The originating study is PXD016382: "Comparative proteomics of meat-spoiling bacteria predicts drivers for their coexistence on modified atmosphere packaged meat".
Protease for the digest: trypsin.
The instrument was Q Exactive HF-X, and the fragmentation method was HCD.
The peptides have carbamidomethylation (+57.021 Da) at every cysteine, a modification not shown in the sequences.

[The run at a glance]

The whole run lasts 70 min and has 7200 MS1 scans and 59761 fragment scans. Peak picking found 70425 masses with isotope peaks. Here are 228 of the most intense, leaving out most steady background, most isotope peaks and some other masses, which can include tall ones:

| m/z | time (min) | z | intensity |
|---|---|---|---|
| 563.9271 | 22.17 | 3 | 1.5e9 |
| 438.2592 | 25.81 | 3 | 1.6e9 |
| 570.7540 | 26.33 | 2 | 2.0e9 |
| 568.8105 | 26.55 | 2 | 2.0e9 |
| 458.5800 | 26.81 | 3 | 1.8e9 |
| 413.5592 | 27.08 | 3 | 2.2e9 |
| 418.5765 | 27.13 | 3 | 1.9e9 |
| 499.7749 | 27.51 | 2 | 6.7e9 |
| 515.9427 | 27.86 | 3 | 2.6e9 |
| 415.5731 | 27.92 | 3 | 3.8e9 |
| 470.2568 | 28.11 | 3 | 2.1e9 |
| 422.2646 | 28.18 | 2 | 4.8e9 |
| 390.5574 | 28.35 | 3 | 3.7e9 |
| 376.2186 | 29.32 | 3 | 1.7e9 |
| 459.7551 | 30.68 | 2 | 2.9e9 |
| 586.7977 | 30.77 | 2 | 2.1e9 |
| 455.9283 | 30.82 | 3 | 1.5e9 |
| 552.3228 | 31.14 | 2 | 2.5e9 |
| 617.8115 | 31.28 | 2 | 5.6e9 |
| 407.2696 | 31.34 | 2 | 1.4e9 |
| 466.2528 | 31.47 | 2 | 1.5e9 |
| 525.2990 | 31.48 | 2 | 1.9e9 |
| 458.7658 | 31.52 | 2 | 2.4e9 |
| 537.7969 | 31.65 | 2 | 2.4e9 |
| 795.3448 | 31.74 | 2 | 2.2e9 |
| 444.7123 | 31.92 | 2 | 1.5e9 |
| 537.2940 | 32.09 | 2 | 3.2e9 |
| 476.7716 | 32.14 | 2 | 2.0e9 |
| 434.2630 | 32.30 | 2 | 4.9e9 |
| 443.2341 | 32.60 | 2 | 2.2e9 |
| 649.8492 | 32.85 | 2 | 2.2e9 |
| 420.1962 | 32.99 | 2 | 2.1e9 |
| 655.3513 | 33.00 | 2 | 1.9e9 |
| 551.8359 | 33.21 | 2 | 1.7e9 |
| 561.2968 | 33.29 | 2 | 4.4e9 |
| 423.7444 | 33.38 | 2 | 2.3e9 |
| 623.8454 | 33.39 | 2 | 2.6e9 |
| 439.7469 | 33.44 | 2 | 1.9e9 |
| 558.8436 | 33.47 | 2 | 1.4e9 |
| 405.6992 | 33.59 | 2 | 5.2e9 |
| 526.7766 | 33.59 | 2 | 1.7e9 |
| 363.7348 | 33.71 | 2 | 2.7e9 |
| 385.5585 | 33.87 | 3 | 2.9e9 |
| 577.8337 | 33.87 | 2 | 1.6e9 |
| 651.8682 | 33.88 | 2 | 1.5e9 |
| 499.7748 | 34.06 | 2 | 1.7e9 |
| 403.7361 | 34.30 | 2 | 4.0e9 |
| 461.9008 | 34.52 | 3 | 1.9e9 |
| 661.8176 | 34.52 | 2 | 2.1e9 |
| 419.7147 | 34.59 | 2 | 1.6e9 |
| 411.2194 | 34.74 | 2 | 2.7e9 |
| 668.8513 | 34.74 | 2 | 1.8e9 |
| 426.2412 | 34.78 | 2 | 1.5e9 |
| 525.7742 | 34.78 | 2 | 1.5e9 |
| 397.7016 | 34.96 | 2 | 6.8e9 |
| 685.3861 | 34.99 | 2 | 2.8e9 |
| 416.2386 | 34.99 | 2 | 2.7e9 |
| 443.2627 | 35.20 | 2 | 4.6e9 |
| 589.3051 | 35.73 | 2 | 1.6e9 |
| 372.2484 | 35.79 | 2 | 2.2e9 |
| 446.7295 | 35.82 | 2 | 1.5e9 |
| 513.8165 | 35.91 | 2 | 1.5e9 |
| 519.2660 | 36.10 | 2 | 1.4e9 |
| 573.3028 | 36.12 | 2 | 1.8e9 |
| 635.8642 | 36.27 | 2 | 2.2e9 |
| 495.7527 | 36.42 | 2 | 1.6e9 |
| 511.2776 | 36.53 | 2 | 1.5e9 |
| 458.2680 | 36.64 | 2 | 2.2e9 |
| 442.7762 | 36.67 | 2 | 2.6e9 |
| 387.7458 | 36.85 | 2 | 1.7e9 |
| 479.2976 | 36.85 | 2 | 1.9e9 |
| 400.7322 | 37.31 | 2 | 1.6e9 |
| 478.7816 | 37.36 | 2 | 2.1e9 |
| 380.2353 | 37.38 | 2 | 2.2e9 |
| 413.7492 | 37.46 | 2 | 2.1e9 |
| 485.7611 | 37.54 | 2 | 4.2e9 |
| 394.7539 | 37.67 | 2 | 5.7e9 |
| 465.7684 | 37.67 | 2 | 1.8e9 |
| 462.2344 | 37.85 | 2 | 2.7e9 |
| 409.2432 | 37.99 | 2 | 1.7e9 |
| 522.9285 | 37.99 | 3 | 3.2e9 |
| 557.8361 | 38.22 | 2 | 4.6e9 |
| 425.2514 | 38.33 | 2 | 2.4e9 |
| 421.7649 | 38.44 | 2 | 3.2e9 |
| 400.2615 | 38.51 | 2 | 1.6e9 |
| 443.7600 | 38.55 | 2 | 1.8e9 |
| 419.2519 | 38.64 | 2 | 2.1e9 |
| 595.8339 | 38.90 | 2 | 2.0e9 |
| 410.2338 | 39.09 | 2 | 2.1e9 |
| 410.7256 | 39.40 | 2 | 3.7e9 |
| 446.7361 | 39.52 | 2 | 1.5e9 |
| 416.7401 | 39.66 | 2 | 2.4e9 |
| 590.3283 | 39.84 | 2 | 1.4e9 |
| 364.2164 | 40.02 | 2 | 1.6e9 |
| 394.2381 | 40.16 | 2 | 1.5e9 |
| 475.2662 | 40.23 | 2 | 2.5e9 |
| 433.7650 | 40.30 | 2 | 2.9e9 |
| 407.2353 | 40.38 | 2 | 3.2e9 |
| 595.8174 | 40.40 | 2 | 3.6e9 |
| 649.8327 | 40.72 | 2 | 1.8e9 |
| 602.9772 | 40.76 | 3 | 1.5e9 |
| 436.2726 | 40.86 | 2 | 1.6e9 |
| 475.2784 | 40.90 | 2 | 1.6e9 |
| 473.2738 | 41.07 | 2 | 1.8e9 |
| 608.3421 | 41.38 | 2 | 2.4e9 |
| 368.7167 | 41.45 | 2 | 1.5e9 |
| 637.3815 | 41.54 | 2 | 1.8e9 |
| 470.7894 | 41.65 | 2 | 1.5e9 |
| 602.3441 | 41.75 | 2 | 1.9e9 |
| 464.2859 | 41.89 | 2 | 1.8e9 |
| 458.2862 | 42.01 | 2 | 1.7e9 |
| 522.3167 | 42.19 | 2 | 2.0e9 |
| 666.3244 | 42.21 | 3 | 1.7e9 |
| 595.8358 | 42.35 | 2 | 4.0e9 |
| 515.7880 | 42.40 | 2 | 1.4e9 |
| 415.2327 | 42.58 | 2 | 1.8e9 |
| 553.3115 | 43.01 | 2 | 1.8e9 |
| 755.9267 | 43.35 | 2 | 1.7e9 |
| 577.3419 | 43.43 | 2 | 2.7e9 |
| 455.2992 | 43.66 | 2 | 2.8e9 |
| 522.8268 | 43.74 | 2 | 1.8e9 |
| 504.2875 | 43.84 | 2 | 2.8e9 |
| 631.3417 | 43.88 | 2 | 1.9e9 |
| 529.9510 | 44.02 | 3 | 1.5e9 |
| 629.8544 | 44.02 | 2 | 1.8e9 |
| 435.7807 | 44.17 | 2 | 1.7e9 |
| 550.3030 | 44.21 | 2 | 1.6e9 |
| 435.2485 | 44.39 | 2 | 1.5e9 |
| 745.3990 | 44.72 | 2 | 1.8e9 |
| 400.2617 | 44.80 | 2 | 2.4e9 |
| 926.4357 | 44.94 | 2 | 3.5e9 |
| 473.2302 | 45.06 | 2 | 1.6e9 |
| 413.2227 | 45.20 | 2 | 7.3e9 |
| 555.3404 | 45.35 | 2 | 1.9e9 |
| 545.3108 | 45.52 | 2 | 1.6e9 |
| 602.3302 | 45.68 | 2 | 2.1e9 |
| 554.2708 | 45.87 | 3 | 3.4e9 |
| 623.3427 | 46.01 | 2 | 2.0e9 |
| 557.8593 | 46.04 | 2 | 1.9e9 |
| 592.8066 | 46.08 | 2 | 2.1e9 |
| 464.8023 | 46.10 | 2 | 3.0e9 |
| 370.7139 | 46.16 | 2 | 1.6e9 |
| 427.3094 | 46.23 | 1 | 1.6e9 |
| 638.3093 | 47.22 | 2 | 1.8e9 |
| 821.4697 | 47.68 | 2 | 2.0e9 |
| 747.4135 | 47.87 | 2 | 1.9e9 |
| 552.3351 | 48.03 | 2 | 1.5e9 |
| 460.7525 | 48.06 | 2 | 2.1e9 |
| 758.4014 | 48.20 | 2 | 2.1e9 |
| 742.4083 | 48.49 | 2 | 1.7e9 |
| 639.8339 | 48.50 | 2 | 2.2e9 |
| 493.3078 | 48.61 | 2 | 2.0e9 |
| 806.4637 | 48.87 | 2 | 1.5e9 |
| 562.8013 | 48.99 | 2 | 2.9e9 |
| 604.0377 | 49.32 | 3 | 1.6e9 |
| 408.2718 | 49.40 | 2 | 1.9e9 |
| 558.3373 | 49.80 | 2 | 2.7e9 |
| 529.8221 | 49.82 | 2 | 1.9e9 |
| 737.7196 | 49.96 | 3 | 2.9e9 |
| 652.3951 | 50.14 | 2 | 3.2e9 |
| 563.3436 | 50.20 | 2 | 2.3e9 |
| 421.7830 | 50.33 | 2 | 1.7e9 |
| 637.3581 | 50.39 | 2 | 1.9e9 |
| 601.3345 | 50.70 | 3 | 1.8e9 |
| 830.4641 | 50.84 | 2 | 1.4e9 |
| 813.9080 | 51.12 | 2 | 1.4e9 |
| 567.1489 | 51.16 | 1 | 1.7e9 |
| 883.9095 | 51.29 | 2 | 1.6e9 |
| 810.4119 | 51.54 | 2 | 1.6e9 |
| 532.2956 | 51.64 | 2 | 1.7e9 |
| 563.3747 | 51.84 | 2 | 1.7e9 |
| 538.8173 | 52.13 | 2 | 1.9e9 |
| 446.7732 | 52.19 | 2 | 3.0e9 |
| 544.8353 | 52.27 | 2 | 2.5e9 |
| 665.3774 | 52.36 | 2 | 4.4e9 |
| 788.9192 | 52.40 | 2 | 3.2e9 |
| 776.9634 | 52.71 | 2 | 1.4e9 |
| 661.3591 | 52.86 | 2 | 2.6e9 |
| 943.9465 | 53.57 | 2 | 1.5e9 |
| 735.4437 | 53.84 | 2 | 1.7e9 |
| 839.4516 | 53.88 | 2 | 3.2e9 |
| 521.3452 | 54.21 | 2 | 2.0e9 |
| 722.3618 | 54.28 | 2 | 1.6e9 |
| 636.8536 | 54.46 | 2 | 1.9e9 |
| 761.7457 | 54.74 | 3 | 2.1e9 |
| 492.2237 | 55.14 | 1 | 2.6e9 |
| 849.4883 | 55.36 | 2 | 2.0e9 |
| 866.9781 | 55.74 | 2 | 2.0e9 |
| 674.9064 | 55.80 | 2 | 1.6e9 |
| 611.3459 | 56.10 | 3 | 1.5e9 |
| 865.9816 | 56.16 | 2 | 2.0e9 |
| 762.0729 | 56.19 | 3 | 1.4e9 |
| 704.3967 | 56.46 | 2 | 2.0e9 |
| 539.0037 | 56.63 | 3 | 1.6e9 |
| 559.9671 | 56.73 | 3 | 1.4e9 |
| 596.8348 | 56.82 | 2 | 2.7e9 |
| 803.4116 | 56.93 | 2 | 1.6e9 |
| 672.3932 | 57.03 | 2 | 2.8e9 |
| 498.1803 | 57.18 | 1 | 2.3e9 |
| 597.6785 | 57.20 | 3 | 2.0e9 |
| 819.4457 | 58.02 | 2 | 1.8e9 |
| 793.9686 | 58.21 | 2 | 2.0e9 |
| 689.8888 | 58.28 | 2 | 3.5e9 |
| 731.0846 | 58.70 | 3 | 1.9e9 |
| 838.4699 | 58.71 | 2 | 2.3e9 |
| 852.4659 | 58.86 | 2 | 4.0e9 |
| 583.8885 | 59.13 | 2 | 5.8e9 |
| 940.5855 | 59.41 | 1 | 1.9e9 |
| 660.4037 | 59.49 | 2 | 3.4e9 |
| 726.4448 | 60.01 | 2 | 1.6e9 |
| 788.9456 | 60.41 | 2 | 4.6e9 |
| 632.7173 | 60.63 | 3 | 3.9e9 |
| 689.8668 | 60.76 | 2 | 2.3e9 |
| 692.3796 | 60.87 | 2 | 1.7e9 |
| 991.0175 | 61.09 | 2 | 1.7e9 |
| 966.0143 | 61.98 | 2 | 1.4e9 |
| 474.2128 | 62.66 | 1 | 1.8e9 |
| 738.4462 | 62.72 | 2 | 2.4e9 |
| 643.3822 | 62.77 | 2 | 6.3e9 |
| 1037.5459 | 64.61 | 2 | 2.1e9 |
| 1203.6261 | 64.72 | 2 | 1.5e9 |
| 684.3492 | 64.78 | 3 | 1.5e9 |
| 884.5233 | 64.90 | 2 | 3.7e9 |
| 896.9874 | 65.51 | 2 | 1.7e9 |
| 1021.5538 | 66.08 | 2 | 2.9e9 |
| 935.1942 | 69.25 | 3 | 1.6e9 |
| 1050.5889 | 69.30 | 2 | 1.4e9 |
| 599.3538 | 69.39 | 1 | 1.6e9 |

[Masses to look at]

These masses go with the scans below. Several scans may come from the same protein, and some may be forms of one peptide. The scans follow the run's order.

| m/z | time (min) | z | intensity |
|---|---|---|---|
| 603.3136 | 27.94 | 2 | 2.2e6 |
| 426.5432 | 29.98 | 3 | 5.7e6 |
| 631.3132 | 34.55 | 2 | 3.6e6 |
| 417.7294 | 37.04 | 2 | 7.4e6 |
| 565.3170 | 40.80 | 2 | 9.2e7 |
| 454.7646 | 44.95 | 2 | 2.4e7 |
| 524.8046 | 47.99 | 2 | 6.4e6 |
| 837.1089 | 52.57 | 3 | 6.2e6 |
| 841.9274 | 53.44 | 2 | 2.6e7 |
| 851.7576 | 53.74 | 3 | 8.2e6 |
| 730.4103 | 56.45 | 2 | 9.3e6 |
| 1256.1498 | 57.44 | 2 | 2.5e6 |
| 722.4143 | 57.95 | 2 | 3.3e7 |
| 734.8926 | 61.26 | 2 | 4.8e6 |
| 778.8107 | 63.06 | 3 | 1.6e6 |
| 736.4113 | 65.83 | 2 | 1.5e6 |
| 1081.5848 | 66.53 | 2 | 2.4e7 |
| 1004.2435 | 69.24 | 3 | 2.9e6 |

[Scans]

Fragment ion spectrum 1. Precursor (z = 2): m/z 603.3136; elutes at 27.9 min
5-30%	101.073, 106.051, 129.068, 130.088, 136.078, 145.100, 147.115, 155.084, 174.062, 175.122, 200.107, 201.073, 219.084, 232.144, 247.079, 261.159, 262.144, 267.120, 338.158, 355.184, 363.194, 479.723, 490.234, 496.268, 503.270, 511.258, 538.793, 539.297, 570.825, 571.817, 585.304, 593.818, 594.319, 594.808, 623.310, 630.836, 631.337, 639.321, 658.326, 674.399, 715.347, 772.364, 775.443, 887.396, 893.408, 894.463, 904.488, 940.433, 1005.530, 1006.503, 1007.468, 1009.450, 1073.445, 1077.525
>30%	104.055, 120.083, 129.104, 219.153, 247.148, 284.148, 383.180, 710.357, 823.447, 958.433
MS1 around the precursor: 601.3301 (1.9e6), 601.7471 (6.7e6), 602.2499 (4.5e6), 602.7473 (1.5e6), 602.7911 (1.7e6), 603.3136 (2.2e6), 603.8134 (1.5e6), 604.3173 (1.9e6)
Peak annotations: nothing assigned
Sequence: no confident match

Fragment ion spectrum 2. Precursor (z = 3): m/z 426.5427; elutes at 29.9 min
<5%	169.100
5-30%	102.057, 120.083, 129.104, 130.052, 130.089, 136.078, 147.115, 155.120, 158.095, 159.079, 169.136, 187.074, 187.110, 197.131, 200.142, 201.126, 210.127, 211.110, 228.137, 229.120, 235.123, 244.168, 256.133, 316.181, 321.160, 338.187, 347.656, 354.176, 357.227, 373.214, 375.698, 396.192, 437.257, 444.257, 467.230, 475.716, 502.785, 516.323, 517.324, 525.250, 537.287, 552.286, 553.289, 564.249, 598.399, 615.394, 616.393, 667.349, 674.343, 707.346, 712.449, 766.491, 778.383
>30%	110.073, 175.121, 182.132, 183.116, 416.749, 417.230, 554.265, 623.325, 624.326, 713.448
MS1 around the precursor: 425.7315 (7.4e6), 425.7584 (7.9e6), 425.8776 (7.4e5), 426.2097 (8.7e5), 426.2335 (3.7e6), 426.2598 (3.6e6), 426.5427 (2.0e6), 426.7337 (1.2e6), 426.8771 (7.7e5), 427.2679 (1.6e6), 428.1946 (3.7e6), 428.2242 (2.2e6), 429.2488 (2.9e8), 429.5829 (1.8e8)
Peak annotations:
| m/z | ion |
|---|---|
| 110.073 | Imm-H |
| 175.121 | y1 |
| 201.126 | a2 |
| 120.083 | Imm-F |
| 778.383 | b7-CH4SO |
| 102.057 | Imm-E |
| 158.095 | y1-NH3 |
| 211.110 | b2-H2O |
| 525.250 | y8++ |
| 674.343 | y5 |
| 475.716 | y7++ |
| 537.287 | y4 |
| 229.120 | b2 |
Sequence: VEVM(+15.99)EHTNFR (0.99)

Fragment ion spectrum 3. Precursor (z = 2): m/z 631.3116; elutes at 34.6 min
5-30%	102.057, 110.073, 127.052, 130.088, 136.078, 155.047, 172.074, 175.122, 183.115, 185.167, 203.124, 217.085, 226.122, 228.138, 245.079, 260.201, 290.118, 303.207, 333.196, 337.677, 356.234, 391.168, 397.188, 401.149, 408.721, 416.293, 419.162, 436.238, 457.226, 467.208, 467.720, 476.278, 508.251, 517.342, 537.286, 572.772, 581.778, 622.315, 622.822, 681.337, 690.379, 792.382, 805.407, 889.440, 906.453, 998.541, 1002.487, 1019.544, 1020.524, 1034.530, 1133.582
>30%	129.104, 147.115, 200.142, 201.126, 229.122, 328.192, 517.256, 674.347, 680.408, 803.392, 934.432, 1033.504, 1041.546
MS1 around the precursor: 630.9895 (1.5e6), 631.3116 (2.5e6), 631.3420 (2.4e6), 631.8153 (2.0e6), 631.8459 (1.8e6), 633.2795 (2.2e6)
Relative to scan 2, this peptide measures about 16.00 Da lighter. The peaks in common include that scan's b2, y1, y4 and y5. Shifted by that mass, divided by the ion's charge: that scan's y7++ to 467.720, y8++ to 517.256.
Peak annotations:
| m/z | ion |
|---|---|
| 229.122 | b2 |
| 674.347 | y5 |
| 201.126 | a2 |
| 934.432 | y7 |
| 517.256 | y8++ |
| 803.392 | y6 |
| 1033.504 | y8 |
| 328.192 | b3 |
| 467.720 | y7++ |
| 537.286 | y4 |
| 175.122 | y1 |
| 581.778 | y9++ |
| 572.772 | y9-H2O++ |
| 110.073 | Imm-H |
| 337.677 | y5++ |
| 436.238 | y3 |
| 102.057 | Imm-E |
| 508.251 | y8-H2O++ |
Sequence: VEVMEHTNFR (0.99)
Likely also present: KNITDVDSEIK, 2+, precursor 631.35. Ions: y1 147.115, y2 260.201, b3 356.234, y4 476.278, y6 690.379, y7 805.407, y8 906.453, b9 1002.487, y9 1019.544, y10 1133.582

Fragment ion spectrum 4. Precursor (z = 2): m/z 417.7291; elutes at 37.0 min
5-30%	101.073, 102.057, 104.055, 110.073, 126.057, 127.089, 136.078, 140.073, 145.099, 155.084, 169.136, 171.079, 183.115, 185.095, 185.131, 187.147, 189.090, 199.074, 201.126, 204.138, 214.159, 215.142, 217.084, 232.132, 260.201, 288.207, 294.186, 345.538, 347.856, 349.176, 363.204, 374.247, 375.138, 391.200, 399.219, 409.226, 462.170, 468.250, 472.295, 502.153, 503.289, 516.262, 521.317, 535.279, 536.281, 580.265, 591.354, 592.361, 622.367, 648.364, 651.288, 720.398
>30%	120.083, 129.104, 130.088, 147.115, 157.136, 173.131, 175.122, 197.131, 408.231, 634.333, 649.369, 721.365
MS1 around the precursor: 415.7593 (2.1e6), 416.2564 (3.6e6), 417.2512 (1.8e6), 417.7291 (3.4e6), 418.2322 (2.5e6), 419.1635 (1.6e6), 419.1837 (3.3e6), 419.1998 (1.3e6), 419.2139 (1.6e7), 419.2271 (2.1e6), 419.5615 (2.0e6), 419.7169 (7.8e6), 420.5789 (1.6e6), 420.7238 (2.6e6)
Peak annotations:
| m/z | ion |
|---|---|
| 129.104 | y1-H2O |
| 147.115 | y1 |
| 721.365 | y6 |
| 130.088 | y1-NH3 |
| 634.333 | y5 |
| 173.131 | a2 |
| 201.126 | b2 |
| 260.201 | y2 |
| 102.057 | Imm-E |
| 503.289 | y4 |
| 375.138 | internal-MEN |
| 374.247 | y3 |
| 104.055 | Imm-M |
| 462.170 | internal-SMEN |
| 183.115 | b2-H2O |
Sequence: LSMENIK (0.99)

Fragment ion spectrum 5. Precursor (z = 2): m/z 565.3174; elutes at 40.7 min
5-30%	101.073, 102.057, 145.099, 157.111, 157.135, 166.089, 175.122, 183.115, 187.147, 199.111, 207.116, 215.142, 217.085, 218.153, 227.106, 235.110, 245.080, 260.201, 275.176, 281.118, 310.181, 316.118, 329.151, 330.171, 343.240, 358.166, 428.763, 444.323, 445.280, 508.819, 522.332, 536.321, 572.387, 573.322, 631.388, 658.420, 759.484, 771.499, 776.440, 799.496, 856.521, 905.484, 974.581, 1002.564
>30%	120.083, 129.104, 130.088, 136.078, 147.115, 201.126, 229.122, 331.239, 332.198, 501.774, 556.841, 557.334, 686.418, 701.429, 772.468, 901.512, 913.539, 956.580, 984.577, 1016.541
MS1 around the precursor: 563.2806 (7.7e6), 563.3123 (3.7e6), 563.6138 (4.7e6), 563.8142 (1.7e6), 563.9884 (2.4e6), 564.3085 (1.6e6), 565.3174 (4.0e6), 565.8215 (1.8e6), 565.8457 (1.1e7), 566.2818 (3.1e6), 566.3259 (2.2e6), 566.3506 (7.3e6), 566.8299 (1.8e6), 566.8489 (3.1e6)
Peak annotations:
| m/z | ion |
|---|---|
| 129.104 | y1-H2O |
| 147.115 | y1 |
| 772.468 | y8 |
| 229.122 | b2 |
| 130.088 | y1-NH3 |
| 901.512 | y9 |
| 201.126 | a2 |
| 701.429 | y7 |
| 260.201 | y2 |
| 358.166 | b3 |
| 102.057 | a1 |
| 330.171 | a3 |
| 329.151 | internal-EAAG |
Sequence: EVEALEAAGIK (0.95)

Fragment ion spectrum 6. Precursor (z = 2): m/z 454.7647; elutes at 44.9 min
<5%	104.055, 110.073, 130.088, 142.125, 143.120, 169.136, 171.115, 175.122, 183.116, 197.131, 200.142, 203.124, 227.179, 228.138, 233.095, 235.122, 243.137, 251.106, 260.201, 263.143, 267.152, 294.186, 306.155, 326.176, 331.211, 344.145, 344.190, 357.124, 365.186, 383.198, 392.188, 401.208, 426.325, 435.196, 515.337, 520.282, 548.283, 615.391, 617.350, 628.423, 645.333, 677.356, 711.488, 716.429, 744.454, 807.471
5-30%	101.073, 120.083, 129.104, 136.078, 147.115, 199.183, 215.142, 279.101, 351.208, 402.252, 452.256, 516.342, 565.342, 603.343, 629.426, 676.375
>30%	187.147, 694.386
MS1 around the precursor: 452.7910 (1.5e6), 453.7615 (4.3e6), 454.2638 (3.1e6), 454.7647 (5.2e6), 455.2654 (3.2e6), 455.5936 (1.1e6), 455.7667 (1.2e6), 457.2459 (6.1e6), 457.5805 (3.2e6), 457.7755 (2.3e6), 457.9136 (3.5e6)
Peak annotations:
| m/z | ion |
|---|---|
| 187.147 | a2 |
| 694.386 | y6 |
| 215.142 | b2 |
| 120.083 | Imm-F |
| 452.256 | y4 |
| 565.342 | y5 |
| 676.375 | y6-H2O |
| 147.115 | y1 |
| 351.208 | y3 |
| 129.104 | y1-H2O |
| 294.186 | y2 |
| 130.088 | y1-NH3 |
| 677.356 | y6-NH3 |
| 243.137 | internal-IE |
| 197.131 | b2-H2O |
| 807.471 | y7 |
| 344.190 | b3 |
| 326.176 | b3-H2O |
| 401.208 | internal-EITG |
Sequence: TIEITGFK (0.99)
Likely also present: YDLIAVGR, 2+, precursor 453.76. Ions: y1 175.122, b2 279.101, y3 331.211, b3 392.188, y4 402.252, y5 515.337, y6 628.423

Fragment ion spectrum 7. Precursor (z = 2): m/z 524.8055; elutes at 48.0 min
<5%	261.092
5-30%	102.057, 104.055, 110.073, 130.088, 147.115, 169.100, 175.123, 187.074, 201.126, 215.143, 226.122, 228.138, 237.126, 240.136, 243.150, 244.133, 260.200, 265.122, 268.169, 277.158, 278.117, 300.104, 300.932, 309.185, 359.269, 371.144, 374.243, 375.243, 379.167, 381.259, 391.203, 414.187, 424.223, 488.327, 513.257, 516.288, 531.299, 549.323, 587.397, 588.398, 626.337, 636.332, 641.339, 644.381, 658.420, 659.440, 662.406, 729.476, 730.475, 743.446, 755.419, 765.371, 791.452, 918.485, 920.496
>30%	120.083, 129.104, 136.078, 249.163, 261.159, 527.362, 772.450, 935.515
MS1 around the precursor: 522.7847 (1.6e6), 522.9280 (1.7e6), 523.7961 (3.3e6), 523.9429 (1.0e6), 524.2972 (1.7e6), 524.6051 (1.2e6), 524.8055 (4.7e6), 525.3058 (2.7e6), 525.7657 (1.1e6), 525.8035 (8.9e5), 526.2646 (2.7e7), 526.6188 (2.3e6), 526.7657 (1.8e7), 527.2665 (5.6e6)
Peak annotations:
| m/z | ion |
|---|---|
| 136.078 | Imm-Y |
| 249.163 | a2 |
| 772.450 | y7 |
| 527.362 | y5 |
| 129.104 | y1-H2O |
| 935.515 | y8 |
| 268.169 | internal-PAV |
| 277.158 | b2 |
| 147.115 | y1 |
| 104.055 | Imm-M |
| 391.203 | b3 |
| 278.117 | internal-YN |
| 260.200 | y2 |
| 130.088 | y1-NH3 |
| 516.288 | parent-NH3++ |
| 755.419 | y7-NH3 |
| 169.100 | internal-PA |
| 359.269 | y3 |
| 414.187 | internal-NMPA |
| 918.485 | y8-NH3 |
Sequence: IYNMPAVLK (0.99)

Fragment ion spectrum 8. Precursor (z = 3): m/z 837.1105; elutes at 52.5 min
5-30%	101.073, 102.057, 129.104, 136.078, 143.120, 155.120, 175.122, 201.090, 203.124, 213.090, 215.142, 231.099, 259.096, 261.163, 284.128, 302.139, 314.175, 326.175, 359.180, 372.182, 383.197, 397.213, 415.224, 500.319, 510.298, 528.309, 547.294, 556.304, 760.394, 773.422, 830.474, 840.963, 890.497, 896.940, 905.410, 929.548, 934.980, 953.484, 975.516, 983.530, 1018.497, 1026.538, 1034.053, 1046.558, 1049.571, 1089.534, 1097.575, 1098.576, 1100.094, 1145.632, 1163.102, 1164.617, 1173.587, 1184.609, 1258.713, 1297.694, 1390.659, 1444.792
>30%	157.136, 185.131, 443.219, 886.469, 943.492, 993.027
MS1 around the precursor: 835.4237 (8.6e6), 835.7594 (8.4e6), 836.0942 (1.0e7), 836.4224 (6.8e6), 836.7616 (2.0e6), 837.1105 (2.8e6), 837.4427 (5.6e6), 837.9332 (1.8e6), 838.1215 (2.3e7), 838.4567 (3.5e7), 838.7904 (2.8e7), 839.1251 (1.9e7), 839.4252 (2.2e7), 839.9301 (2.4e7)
Peak annotations:
| m/z | ion |
|---|---|
| 185.131 | b2 |
| 443.219 | b4 |
| 157.136 | a2 |
| 314.175 | b3 |
| 415.224 | a4 |
| 1034.053 | y21++ |
| 983.530 | y20++ |
| 1184.609 | y12 |
| 1297.694 | y13 |
| 1173.587 | b24-NH3++ |
| 1026.538 | y10 |
| 840.963 | y17++ |
| 101.073 | Imm-Q |
| 1098.576 | y22++ |
| 136.078 | Imm-Y |
| 1163.102 | y23++ |
| 129.104 | y1-H2O |
| 1097.575 | y11 |
| 890.497 | y18++ |
| 102.057 | Imm-E |
Sequence: LAEETGEVAQAILSAGNSSGSVYKK (0.90)
Likely also present: GLIDSVALNEDGSIDR, 2+, precursor 837.43. Ions: y1 175.122, y5 547.294, y8 905.410, y9 1018.497, y10 1089.534, y13 1390.659

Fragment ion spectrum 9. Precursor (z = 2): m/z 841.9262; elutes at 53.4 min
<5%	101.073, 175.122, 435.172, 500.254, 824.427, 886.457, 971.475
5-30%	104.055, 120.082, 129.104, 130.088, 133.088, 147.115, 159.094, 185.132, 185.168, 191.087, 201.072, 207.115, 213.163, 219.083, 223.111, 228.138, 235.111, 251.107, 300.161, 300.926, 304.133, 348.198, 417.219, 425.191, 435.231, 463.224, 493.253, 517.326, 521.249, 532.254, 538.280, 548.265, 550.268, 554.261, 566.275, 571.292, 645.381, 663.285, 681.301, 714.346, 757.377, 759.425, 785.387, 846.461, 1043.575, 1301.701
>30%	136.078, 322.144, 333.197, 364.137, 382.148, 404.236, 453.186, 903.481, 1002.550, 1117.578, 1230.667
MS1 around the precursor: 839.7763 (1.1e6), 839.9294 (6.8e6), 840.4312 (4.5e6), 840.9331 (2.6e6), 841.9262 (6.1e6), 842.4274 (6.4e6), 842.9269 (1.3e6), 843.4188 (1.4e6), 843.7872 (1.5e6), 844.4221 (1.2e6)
Peak annotations:
| m/z | ion |
|---|---|
| 903.481 | y8 |
| 136.078 | Imm-Y |
| 1117.578 | y10 |
| 364.137 | b3-H2O |
| 1002.550 | y9 |
| 382.148 | b3 |
| 453.186 | b4 |
| 1230.667 | y11 |
| 322.144 | internal-SYA |
| 333.197 | y2 |
| 404.236 | y3 |
| 147.115 | y1 |
| 219.083 | b2 |
| 1301.701 | y12 |
| 846.461 | y7 |
| 235.111 | internal-YA |
| 104.055 | Imm-M |
| 517.326 | y4 |
| 129.104 | y1-H2O |
| 681.301 | b6 |
| 463.224 | internal-YALD |
| 425.191 | a4 |
| 435.231 | internal-SYAL |
| 130.088 | y1-NH3 |
| 251.107 | internal-SY |
| 191.087 | a2 |
| 300.161 | internal-ALD |
| 201.072 | b2-H2O |
| 538.280 | a5 |
| 759.425 | y6 |
| 566.275 | b5 |
| 207.115 | internal-YA-CO |
| 185.132 | internal-AL |
| 159.094 | Imm-W |
| 304.133 | internal-SYA-H2O |
| 663.285 | b6-H2O |
| 548.265 | b5-H2O |
| 348.198 | internal-YAL |
| 223.111 | internal-SY-CO |
| 645.381 | y5 |
| 101.073 | Imm-Q |
| 435.172 | b4-H2O |
| 886.457 | y8-NH3 |
Sequence: MSYALDVGSNQLAWK (0.99)

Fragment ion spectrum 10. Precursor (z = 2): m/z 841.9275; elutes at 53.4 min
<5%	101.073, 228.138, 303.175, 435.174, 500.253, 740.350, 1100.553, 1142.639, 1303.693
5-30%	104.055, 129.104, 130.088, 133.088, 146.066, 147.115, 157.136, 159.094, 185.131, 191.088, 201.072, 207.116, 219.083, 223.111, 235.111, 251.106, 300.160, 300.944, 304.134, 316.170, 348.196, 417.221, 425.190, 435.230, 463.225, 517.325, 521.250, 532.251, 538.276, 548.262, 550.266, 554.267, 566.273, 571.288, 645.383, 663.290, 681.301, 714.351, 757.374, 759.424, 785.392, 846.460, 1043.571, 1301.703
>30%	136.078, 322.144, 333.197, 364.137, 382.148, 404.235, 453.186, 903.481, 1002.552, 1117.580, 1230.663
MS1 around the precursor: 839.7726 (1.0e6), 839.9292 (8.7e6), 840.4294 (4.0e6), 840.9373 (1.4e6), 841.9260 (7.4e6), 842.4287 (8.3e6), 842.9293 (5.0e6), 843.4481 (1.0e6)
Same precursor as scan 9 and at about the same time. Recurring here: scan 9's y5, y6, y7, y8, y9, y10, y11 and y12.
Peak annotations:
| m/z | ion |
|---|---|
| 903.481 | y8 |
| 136.078 | Imm-Y |
| 1117.580 | y10 |
| 364.137 | b3-H2O |
| 382.148 | b3 |
| 1002.552 | y9 |
| 453.186 | b4 |
| 322.144 | internal-SYA |
| 1230.663 | y11 |
| 404.235 | y3 |
| 333.197 | y2 |
| 235.111 | internal-YA |
| 147.115 | y1 |
| 219.083 | b2 |
| 104.055 | Imm-M |
| 1301.703 | y12 |
| 846.460 | y7 |
| 517.325 | y4 |
| 463.225 | internal-YALD |
| 435.230 | internal-SYAL |
| 425.190 | a4 |
| 681.301 | b6 |
| 251.106 | internal-SY |
| 300.160 | internal-ALD |
| 130.088 | y1-NH3 |
| 129.104 | y1-H2O |
| 191.088 | a2 |
| 759.424 | y6 |
| 207.116 | internal-YA-CO |
| 201.072 | b2-H2O |
| 159.094 | Imm-W |
| 538.276 | a5 |
| 566.273 | b5 |
| 223.111 | internal-SY-CO |
| 185.131 | internal-AL |
| 304.134 | internal-SYA-H2O |
| 348.196 | internal-YAL |
| 645.383 | y5 |
| 663.290 | b6-H2O |
| 157.136 | internal-AL-CO |
| 316.170 | y2-NH3 |
| 548.262 | b5-H2O |
| 435.174 | b4-H2O |
| 1100.553 | y10-NH3 |
| 101.073 | Imm-Q |
Sequence: MSYALDVGSNQLAWK (0.99)

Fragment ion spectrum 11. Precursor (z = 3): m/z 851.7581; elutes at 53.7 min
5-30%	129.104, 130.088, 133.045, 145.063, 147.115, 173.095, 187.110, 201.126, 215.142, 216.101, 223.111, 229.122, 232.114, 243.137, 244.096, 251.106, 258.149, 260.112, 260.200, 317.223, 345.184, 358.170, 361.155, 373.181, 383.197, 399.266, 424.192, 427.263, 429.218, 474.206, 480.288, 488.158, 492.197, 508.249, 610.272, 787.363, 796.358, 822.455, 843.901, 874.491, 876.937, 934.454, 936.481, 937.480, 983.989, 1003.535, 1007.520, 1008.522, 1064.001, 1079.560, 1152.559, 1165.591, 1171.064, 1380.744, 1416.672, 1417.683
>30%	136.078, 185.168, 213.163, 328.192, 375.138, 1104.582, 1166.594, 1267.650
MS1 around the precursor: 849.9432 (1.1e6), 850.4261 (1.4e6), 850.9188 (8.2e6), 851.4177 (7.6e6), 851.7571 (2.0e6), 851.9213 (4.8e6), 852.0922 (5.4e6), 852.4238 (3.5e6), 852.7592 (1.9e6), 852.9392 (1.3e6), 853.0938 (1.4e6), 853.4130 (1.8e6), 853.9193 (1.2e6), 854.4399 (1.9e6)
Peak annotations:
| m/z | ion |
|---|---|
| 185.168 | a2 |
| 328.192 | b3 |
| 1267.650 | y11 |
| 213.163 | b2 |
| 1104.582 | y10 |
| 136.078 | Imm-Y |
| 375.138 | internal-DVC |
| 147.115 | y1 |
| 874.491 | y8 |
| 260.112 | internal-VC |
| 232.114 | internal-VC-CO |
| 480.288 | y4 |
| 1064.001 | y19++ |
| 934.454 | y17++ |
| 399.266 | a4 |
| 133.045 | Imm-C(cam) |
| 1003.535 | y9 |
| 317.223 | y3 |
| 260.200 | y2 |
| 244.096 | internal-DGA |
| 427.263 | b4 |
| 215.142 | internal-EI-CO |
| 983.989 | y18++ |
| 129.104 | y1-H2O |
| 243.137 | internal-EI |
| 130.088 | y1-NH3 |
| 1380.744 | y12 |
| 229.122 | internal-ID |
| 145.063 | internal-SG |
| 201.126 | internal-ID-CO |
| 474.206 | internal-DVCV |
| 876.937 | y16++ |
| 1171.064 | y21++ |
Sequence: VIDVCVDGADEIYTESGHIYGIK (0.99)

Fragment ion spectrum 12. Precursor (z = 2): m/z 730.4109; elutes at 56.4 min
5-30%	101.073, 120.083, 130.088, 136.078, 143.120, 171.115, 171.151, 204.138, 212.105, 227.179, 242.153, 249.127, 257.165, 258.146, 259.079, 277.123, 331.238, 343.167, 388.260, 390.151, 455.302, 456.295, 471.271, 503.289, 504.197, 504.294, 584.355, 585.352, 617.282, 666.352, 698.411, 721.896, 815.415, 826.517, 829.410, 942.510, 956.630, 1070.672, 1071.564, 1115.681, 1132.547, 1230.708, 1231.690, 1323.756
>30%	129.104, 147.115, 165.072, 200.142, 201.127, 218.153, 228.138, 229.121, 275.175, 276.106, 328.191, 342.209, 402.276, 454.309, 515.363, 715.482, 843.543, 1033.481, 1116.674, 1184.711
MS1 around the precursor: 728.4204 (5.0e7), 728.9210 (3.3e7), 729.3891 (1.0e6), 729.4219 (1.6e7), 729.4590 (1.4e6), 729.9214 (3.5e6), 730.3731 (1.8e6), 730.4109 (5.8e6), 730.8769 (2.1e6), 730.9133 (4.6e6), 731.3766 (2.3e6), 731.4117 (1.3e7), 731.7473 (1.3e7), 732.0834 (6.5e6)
Peak annotations:
| m/z | ion |
|---|---|
| 200.142 | y2-H2O |
| 201.127 | y2-NH3 |
| 843.543 | y8 |
| 218.153 | y2 |
| 276.106 | b2 |
| 147.115 | y1 |
| 715.482 | y7 |
| 1184.711 | y11 |
| 129.104 | y1-H2O |
| 402.276 | y4 |
| 515.363 | y5 |
| 331.238 | y3 |
| 956.630 | y9 |
| 1070.672 | y10 |
| 617.282 | b5 |
| 101.073 | Imm-Q |
| 130.088 | y1-NH3 |
| 504.197 | b4 |
| 390.151 | b3 |
| 212.105 | b2-CH4SO |
| 584.355 | y11-NH3++ |
| 259.079 | b2-NH3 |
| 826.517 | y8-NH3 |
| 721.896 | parent-NH3++ |
| 698.411 | parent-CH4SO++ |
Sequence: M(+15.99)QNNIQSILALAK (0.99)
Likely also present: DIVVSMDDMPPLK, 2+, precursor 730.37. Ions: b2 229.121, b3 328.191, y4 454.309, y5 585.352, y9 1033.481, y10 1132.547

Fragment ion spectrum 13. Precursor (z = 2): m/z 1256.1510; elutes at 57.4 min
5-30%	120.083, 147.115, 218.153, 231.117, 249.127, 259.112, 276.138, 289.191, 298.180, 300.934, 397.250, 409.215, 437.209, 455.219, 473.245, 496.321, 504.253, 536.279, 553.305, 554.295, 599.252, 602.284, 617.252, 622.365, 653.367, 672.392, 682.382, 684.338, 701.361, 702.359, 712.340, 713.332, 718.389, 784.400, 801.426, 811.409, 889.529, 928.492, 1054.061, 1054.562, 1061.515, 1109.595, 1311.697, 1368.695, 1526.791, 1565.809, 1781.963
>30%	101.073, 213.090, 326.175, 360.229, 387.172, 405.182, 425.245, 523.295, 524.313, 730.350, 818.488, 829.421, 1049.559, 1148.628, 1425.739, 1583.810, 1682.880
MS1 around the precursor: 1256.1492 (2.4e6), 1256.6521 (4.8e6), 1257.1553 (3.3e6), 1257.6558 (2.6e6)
Peak annotations:
| m/z | ion |
|---|---|
| 1583.810 | y16 |
| 425.245 | internal-PDIV |
| 326.175 | internal-PDI |
| 818.488 | y8 |
| 387.172 | b3-H2O |
| 1682.880 | y17 |
| 1425.739 | y14 |
| 524.313 | internal-PDIVV |
| 1049.559 | y10 |
| 829.421 | b7 |
| 523.295 | y5 |
| 730.350 | b6 |
| 405.182 | b3 |
| 213.090 | internal-PD |
| 1148.628 | y11 |
| 101.073 | Imm-Q |
| 360.229 | y4 |
| 712.340 | b6-H2O |
| 599.252 | b5-H2O |
| 928.492 | b8 |
| 622.365 | y6 |
| 889.529 | y9 |
| 1781.963 | y18 |
| 1054.562 | y21++ iso1 |
| 259.112 | b2-H2O |
| 1526.791 | y15 |
| 276.138 | internal-FQ |
| 289.191 | y3 |
| 811.409 | b7-H2O |
| 1054.061 | y21++ |
| 1311.697 | y12 |
| 702.359 | a6 |
| 218.153 | y2 |
| 1565.809 | y16-H2O |
| 249.127 | a2 |
| 801.426 | a7 |
| 147.115 | y1 |
| 120.083 | Imm-F |
Sequence: EFQPDIVVGTGGYVCAPVVYAAAK (0.99)

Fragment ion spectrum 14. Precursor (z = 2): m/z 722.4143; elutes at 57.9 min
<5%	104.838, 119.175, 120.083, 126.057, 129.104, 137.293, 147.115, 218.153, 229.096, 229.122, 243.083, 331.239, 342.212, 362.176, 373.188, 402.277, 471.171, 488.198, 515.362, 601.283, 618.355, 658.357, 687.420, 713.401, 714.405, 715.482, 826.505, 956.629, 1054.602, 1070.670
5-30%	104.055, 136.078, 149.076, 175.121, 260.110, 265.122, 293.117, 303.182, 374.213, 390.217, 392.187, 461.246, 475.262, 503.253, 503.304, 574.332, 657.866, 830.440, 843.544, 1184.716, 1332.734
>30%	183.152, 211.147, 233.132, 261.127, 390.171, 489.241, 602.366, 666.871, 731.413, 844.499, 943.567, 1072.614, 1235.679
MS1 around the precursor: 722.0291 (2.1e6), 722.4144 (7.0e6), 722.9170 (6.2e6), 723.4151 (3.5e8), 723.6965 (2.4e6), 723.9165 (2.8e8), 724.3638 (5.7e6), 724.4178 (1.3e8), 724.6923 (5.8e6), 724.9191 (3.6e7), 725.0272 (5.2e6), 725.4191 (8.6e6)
Relative to scan 12, the neutral mass is about 15.99 Da lighter. The peaks in common include that scan's y3, y4, y5, y7, y8, y9, y10 and y11. Shifted by that mass: that scan's b2 to 260.110, b4 to 488.198, b5 to 601.283.
Peak annotations:
| m/z | ion |
|---|---|
| 104.055 | Imm-M |
| 260.110 | b2 |
| 843.544 | y8 |
| 1184.716 | y11 |
| 218.153 | y2 |
| 402.277 | y4 |
| 243.083 | b2-NH3 |
| 515.362 | y5 |
| 715.482 | y7 |
| 488.198 | b4 |
| 331.239 | y3 |
| 713.401 | parent-H2O++ |
| 147.115 | y1 |
| 956.629 | y9 |
| 129.104 | y1-H2O |
| 471.171 | b4-NH3 |
| 1070.670 | y10 |
| 601.283 | b5 |
Sequence: MQNNIQSILALAK (0.90)
Likely also present: IPYEVLEVISQR, 2+, precursor 723.41. Ions: y1 175.121, b2 211.147, y2 303.182, b3 374.213, y3 390.217, y4 503.304, y5 602.366, y6 731.413, y7 844.499, y8 943.567, y9 1072.614, y10 1235.679, y11 1332.734

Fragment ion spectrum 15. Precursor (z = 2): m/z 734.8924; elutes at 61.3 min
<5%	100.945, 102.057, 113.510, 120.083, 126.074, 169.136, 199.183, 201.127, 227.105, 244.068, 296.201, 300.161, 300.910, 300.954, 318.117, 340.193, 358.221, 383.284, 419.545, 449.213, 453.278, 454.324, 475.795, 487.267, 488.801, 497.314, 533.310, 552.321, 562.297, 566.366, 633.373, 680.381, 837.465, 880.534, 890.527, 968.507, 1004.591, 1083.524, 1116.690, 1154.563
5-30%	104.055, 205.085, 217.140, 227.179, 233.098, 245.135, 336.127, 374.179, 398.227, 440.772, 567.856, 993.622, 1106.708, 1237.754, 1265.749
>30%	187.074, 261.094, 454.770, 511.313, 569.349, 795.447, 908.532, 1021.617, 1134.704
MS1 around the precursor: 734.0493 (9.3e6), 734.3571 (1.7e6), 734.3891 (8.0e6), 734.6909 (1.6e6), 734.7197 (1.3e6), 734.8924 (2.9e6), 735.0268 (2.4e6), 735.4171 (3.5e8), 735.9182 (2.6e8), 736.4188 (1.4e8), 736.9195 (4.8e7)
Peak annotations:
| m/z | ion |
|---|---|
| 104.055 | Imm-M |
| 296.201 | b3-H2O |
| 201.127 | b2 |
| 1154.563 | y10 |
| 552.321 | y4 |
| 1083.524 | y9 |
| 633.373 | y5-H2O |
Sequence: VTLADMADVLTYR isolated at M+1 (0.30)

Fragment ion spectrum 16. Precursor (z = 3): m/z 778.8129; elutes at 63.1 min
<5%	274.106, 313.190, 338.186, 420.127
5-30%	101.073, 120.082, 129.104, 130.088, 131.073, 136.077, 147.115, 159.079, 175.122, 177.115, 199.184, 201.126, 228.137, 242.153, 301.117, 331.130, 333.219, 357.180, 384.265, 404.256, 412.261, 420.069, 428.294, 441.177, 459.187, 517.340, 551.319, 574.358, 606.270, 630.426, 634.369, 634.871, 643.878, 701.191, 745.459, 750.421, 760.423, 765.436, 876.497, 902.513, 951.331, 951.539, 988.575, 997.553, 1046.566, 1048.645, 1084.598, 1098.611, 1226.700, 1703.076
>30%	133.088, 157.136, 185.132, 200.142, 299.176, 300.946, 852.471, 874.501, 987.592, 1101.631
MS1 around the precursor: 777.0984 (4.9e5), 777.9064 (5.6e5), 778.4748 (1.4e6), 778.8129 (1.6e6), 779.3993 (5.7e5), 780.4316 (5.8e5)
Peak annotations: nothing assigned
Sequence: not identified

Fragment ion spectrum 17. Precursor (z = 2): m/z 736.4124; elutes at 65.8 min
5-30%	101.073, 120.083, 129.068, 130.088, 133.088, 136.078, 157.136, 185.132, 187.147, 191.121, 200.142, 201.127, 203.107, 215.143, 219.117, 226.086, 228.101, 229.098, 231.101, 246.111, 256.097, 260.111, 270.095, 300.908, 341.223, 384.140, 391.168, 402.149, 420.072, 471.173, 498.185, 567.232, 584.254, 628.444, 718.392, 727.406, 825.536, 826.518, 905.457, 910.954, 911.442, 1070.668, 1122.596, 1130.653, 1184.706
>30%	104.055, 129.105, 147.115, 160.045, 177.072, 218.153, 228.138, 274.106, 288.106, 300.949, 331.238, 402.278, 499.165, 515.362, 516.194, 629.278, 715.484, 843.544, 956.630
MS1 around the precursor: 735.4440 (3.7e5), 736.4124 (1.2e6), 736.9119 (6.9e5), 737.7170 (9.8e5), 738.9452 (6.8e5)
Against scan 14, the neutral mass is about 28.00 Da heavier. The peaks in common include scan 14's y3, y4, y5, y7, y8, y9, y10 and y11. Moved by the same mass: scan 14's b2 to 288.106, b4 to 516.194, b5 to 629.278.
Peak annotations:
| m/z | ion |
|---|---|
| 843.544 | y8 |
| 218.153 | y2 |
| 516.194 | b4 |
| 288.106 | b2 |
| 715.484 | y7 |
| 147.115 | y1 |
| 160.045 | b1 |
| 515.362 | y5 |
| 402.278 | y4 |
| 629.278 | b5 |
| 331.238 | y3 |
| 956.630 | y9 |
| 499.165 | b4-NH3 |
| 129.105 | y1-H2O |
| 104.055 | Imm-M |
| 228.138 | internal-NI |
| 200.142 | y2-H2O |
| 1184.706 | y11 |
| 826.518 | y8-NH3 |
| 270.095 | b2-H2O |
| 130.088 | y1-NH3 |
| 498.185 | b4-H2O |
| 1070.668 | y10 |
| 402.149 | b3 |
| 260.111 | a2 |
| 185.132 | internal-LA |
| 727.406 | parent-H2O++ |
| 101.073 | Imm-Q |
| 628.444 | y6 |
| 384.140 | b3-H2O |
| 825.536 | y8-H2O |
| 229.098 | internal-NN |
| 201.127 | y2-NH3 |
| 157.136 | internal-LA-CO |
Sequence: (+27.99)-MQNNIQSILALAK (0.85)

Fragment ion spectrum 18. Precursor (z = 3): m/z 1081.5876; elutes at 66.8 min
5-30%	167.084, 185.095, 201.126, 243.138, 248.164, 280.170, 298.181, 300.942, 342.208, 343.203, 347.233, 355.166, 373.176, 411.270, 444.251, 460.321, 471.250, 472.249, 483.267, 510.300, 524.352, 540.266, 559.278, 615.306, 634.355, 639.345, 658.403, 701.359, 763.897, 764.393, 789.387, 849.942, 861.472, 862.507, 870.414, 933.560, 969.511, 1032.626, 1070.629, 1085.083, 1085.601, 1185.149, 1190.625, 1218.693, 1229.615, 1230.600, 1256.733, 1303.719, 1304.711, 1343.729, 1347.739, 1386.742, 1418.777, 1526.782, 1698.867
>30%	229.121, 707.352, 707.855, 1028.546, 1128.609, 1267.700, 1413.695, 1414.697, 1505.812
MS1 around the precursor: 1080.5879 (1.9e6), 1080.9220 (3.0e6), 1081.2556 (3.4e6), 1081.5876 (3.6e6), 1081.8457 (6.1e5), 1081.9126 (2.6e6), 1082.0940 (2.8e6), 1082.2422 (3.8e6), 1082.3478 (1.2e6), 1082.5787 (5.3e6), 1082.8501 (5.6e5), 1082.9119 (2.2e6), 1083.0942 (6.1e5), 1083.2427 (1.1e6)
Peak annotations:
| m/z | ion |
|---|---|
| 1414.697 | y12 iso1 |
| 1413.695 | y12 |
| 707.855 | y12++ iso1 |
| 707.352 | y12++ |
| 615.306 | y10++ |
| 1526.782 | y13 |
| 1304.711 | b14 iso1 |
| 764.393 | y13++ iso1 |
| 1229.615 | y10 |
| 1418.777 | b28++ |
| 870.414 | y7 |
| 483.267 | b6-H2O |
| 1190.625 | b13 |
| 763.897 | y13++ |
| 1303.719 | b14 |
| 701.359 | b8 |
Sequence: AGATSLAEFTALGLPSILIPSPYVTNNHQEK isolated at M+3 (0.60)

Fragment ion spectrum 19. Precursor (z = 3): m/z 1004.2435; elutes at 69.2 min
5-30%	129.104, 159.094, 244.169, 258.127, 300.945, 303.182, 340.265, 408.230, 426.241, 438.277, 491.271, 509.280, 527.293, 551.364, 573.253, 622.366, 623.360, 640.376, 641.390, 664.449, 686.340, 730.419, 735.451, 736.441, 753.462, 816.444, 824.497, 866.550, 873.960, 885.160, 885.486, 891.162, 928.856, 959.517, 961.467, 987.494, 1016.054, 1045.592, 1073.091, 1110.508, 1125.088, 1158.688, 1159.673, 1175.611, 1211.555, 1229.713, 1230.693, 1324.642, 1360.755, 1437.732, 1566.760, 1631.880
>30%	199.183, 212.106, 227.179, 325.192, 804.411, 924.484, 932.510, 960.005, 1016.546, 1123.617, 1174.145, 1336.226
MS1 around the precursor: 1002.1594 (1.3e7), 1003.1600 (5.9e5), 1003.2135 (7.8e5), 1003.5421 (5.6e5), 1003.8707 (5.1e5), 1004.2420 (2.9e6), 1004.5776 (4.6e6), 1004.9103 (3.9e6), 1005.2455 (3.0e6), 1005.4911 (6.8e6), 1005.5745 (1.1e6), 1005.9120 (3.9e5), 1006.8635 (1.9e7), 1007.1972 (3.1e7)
Peak annotations:
| m/z | ion |
|---|---|
| 227.179 | b2 |
| 804.411 | y7 |
| 1016.546 | y19++ |
| 960.005 | y18++ |
| 199.183 | a2 |
| 325.192 | internal-LPN |
| 924.484 | y17++ |
| 1336.226 | y25++ |
| 212.106 | internal-PN |
| 1174.145 | y22++ |
| 932.510 | y8 |
| 1123.617 | y21++ |
| 873.960 | y16++ |
| 1073.091 | y20++ |
| 816.444 | y15++ |
| 426.241 | internal-PNLT |
| 1045.592 | y9 |
| 640.376 | internal-PNLTTI |
| 340.265 | b3 |
| 928.856 | y26+++ |
| 551.364 | b5 |
| 527.293 | internal-PNLTT |
| 438.277 | internal-ILPN |
| 1158.688 | y10 |
| 1229.713 | y11 |
| 303.182 | y3 |
| 664.449 | b6 |
| 730.419 | y13++ |
| 866.550 | b8 |
| 1360.755 | y12 |
| 1631.880 | y15 |
Sequence: LILPNLTTILATN(+0.98)GDVMALIKPQFEAGR (0.99)

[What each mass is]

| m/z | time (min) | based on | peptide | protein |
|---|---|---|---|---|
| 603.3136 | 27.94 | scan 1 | unlabelled | - |
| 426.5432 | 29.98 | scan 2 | VEVM(+15.99)EHTNFR | yqxC |
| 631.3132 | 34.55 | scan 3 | VEVMEHTNFR | yqxC |
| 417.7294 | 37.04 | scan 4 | LSMENIK | murG |
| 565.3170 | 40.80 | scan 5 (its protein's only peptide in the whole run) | EVEALEAAGIK | metE (rests on one peptide) |
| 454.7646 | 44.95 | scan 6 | TIEITGFK | murG |
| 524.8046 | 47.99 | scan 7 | IYNMPAVLK | murG |
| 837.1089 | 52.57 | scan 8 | LAEETGEVAQAILSAGNSSGSVYKK | Uncharacterized protein (A0A1D2KK11) |
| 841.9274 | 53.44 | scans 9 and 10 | MSYALDVGSNQLAWK | yqxC |
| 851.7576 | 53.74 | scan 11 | VIDVCVDGADEIYTESGHIYGIK | rpiA |
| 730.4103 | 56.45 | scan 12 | M(+15.99)QNNIQSILALAK | Uncharacterized protein (A0A1D2KK11) |
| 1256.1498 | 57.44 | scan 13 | EFQPDIVVGTGGYVCAPVVYAAAK | murG |
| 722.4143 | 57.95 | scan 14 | MQNNIQSILALAK | Uncharacterized protein (A0A1D2KK11) |
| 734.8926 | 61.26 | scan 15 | VTLADMADVLTYR isolated at M+1 (only a guess) | Putative DNA polymerase III subunit epsilon (A0A2X0QHY3), if the peptide is right |
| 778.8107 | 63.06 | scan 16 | unlabelled | - |
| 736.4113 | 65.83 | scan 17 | (+27.99)-MQNNIQSILALAK | Uncharacterized protein (A0A1D2KK11) |
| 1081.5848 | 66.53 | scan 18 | AGATSLAEFTALGLPSILIPSPYVTNNHQEK isolated at M+3 (uncertain) | murG, if the peptide is right |
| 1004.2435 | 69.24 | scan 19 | LILPNLTTILATN(+0.98)GDVMALIKPQFEAGR | yqxC |

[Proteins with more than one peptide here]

- Scans 2, 3, 9, 10 and 19: 3 peptides of Putative 2'-O-ribose RNA methyltransferase (yqxC, A0A1D2JWQ7). These scans cover residues 106-120, 127-136 and 162-189 of its 274 residues.
- Scans 4, 6, 7 and 13: 4 peptides of UDP-N-acetylglucosamine--N-acetylmuramyl-(pentapeptide) pyrophosphoryl-undecaprenol N-acetylglucosamine transferase (murG, A0A1D2JR26). These scans cover residues 56-63, 66-72, 90-113 and 250-258 of its 363 residues. Scan 18 may belong here too.
- Scans 8, 12, 14 and 17: 2 peptides of Uncharacterized protein (BTBSAS_50128, A0A1D2KK11). These scans cover residues 1-13 and 26-50 of its 105 residues.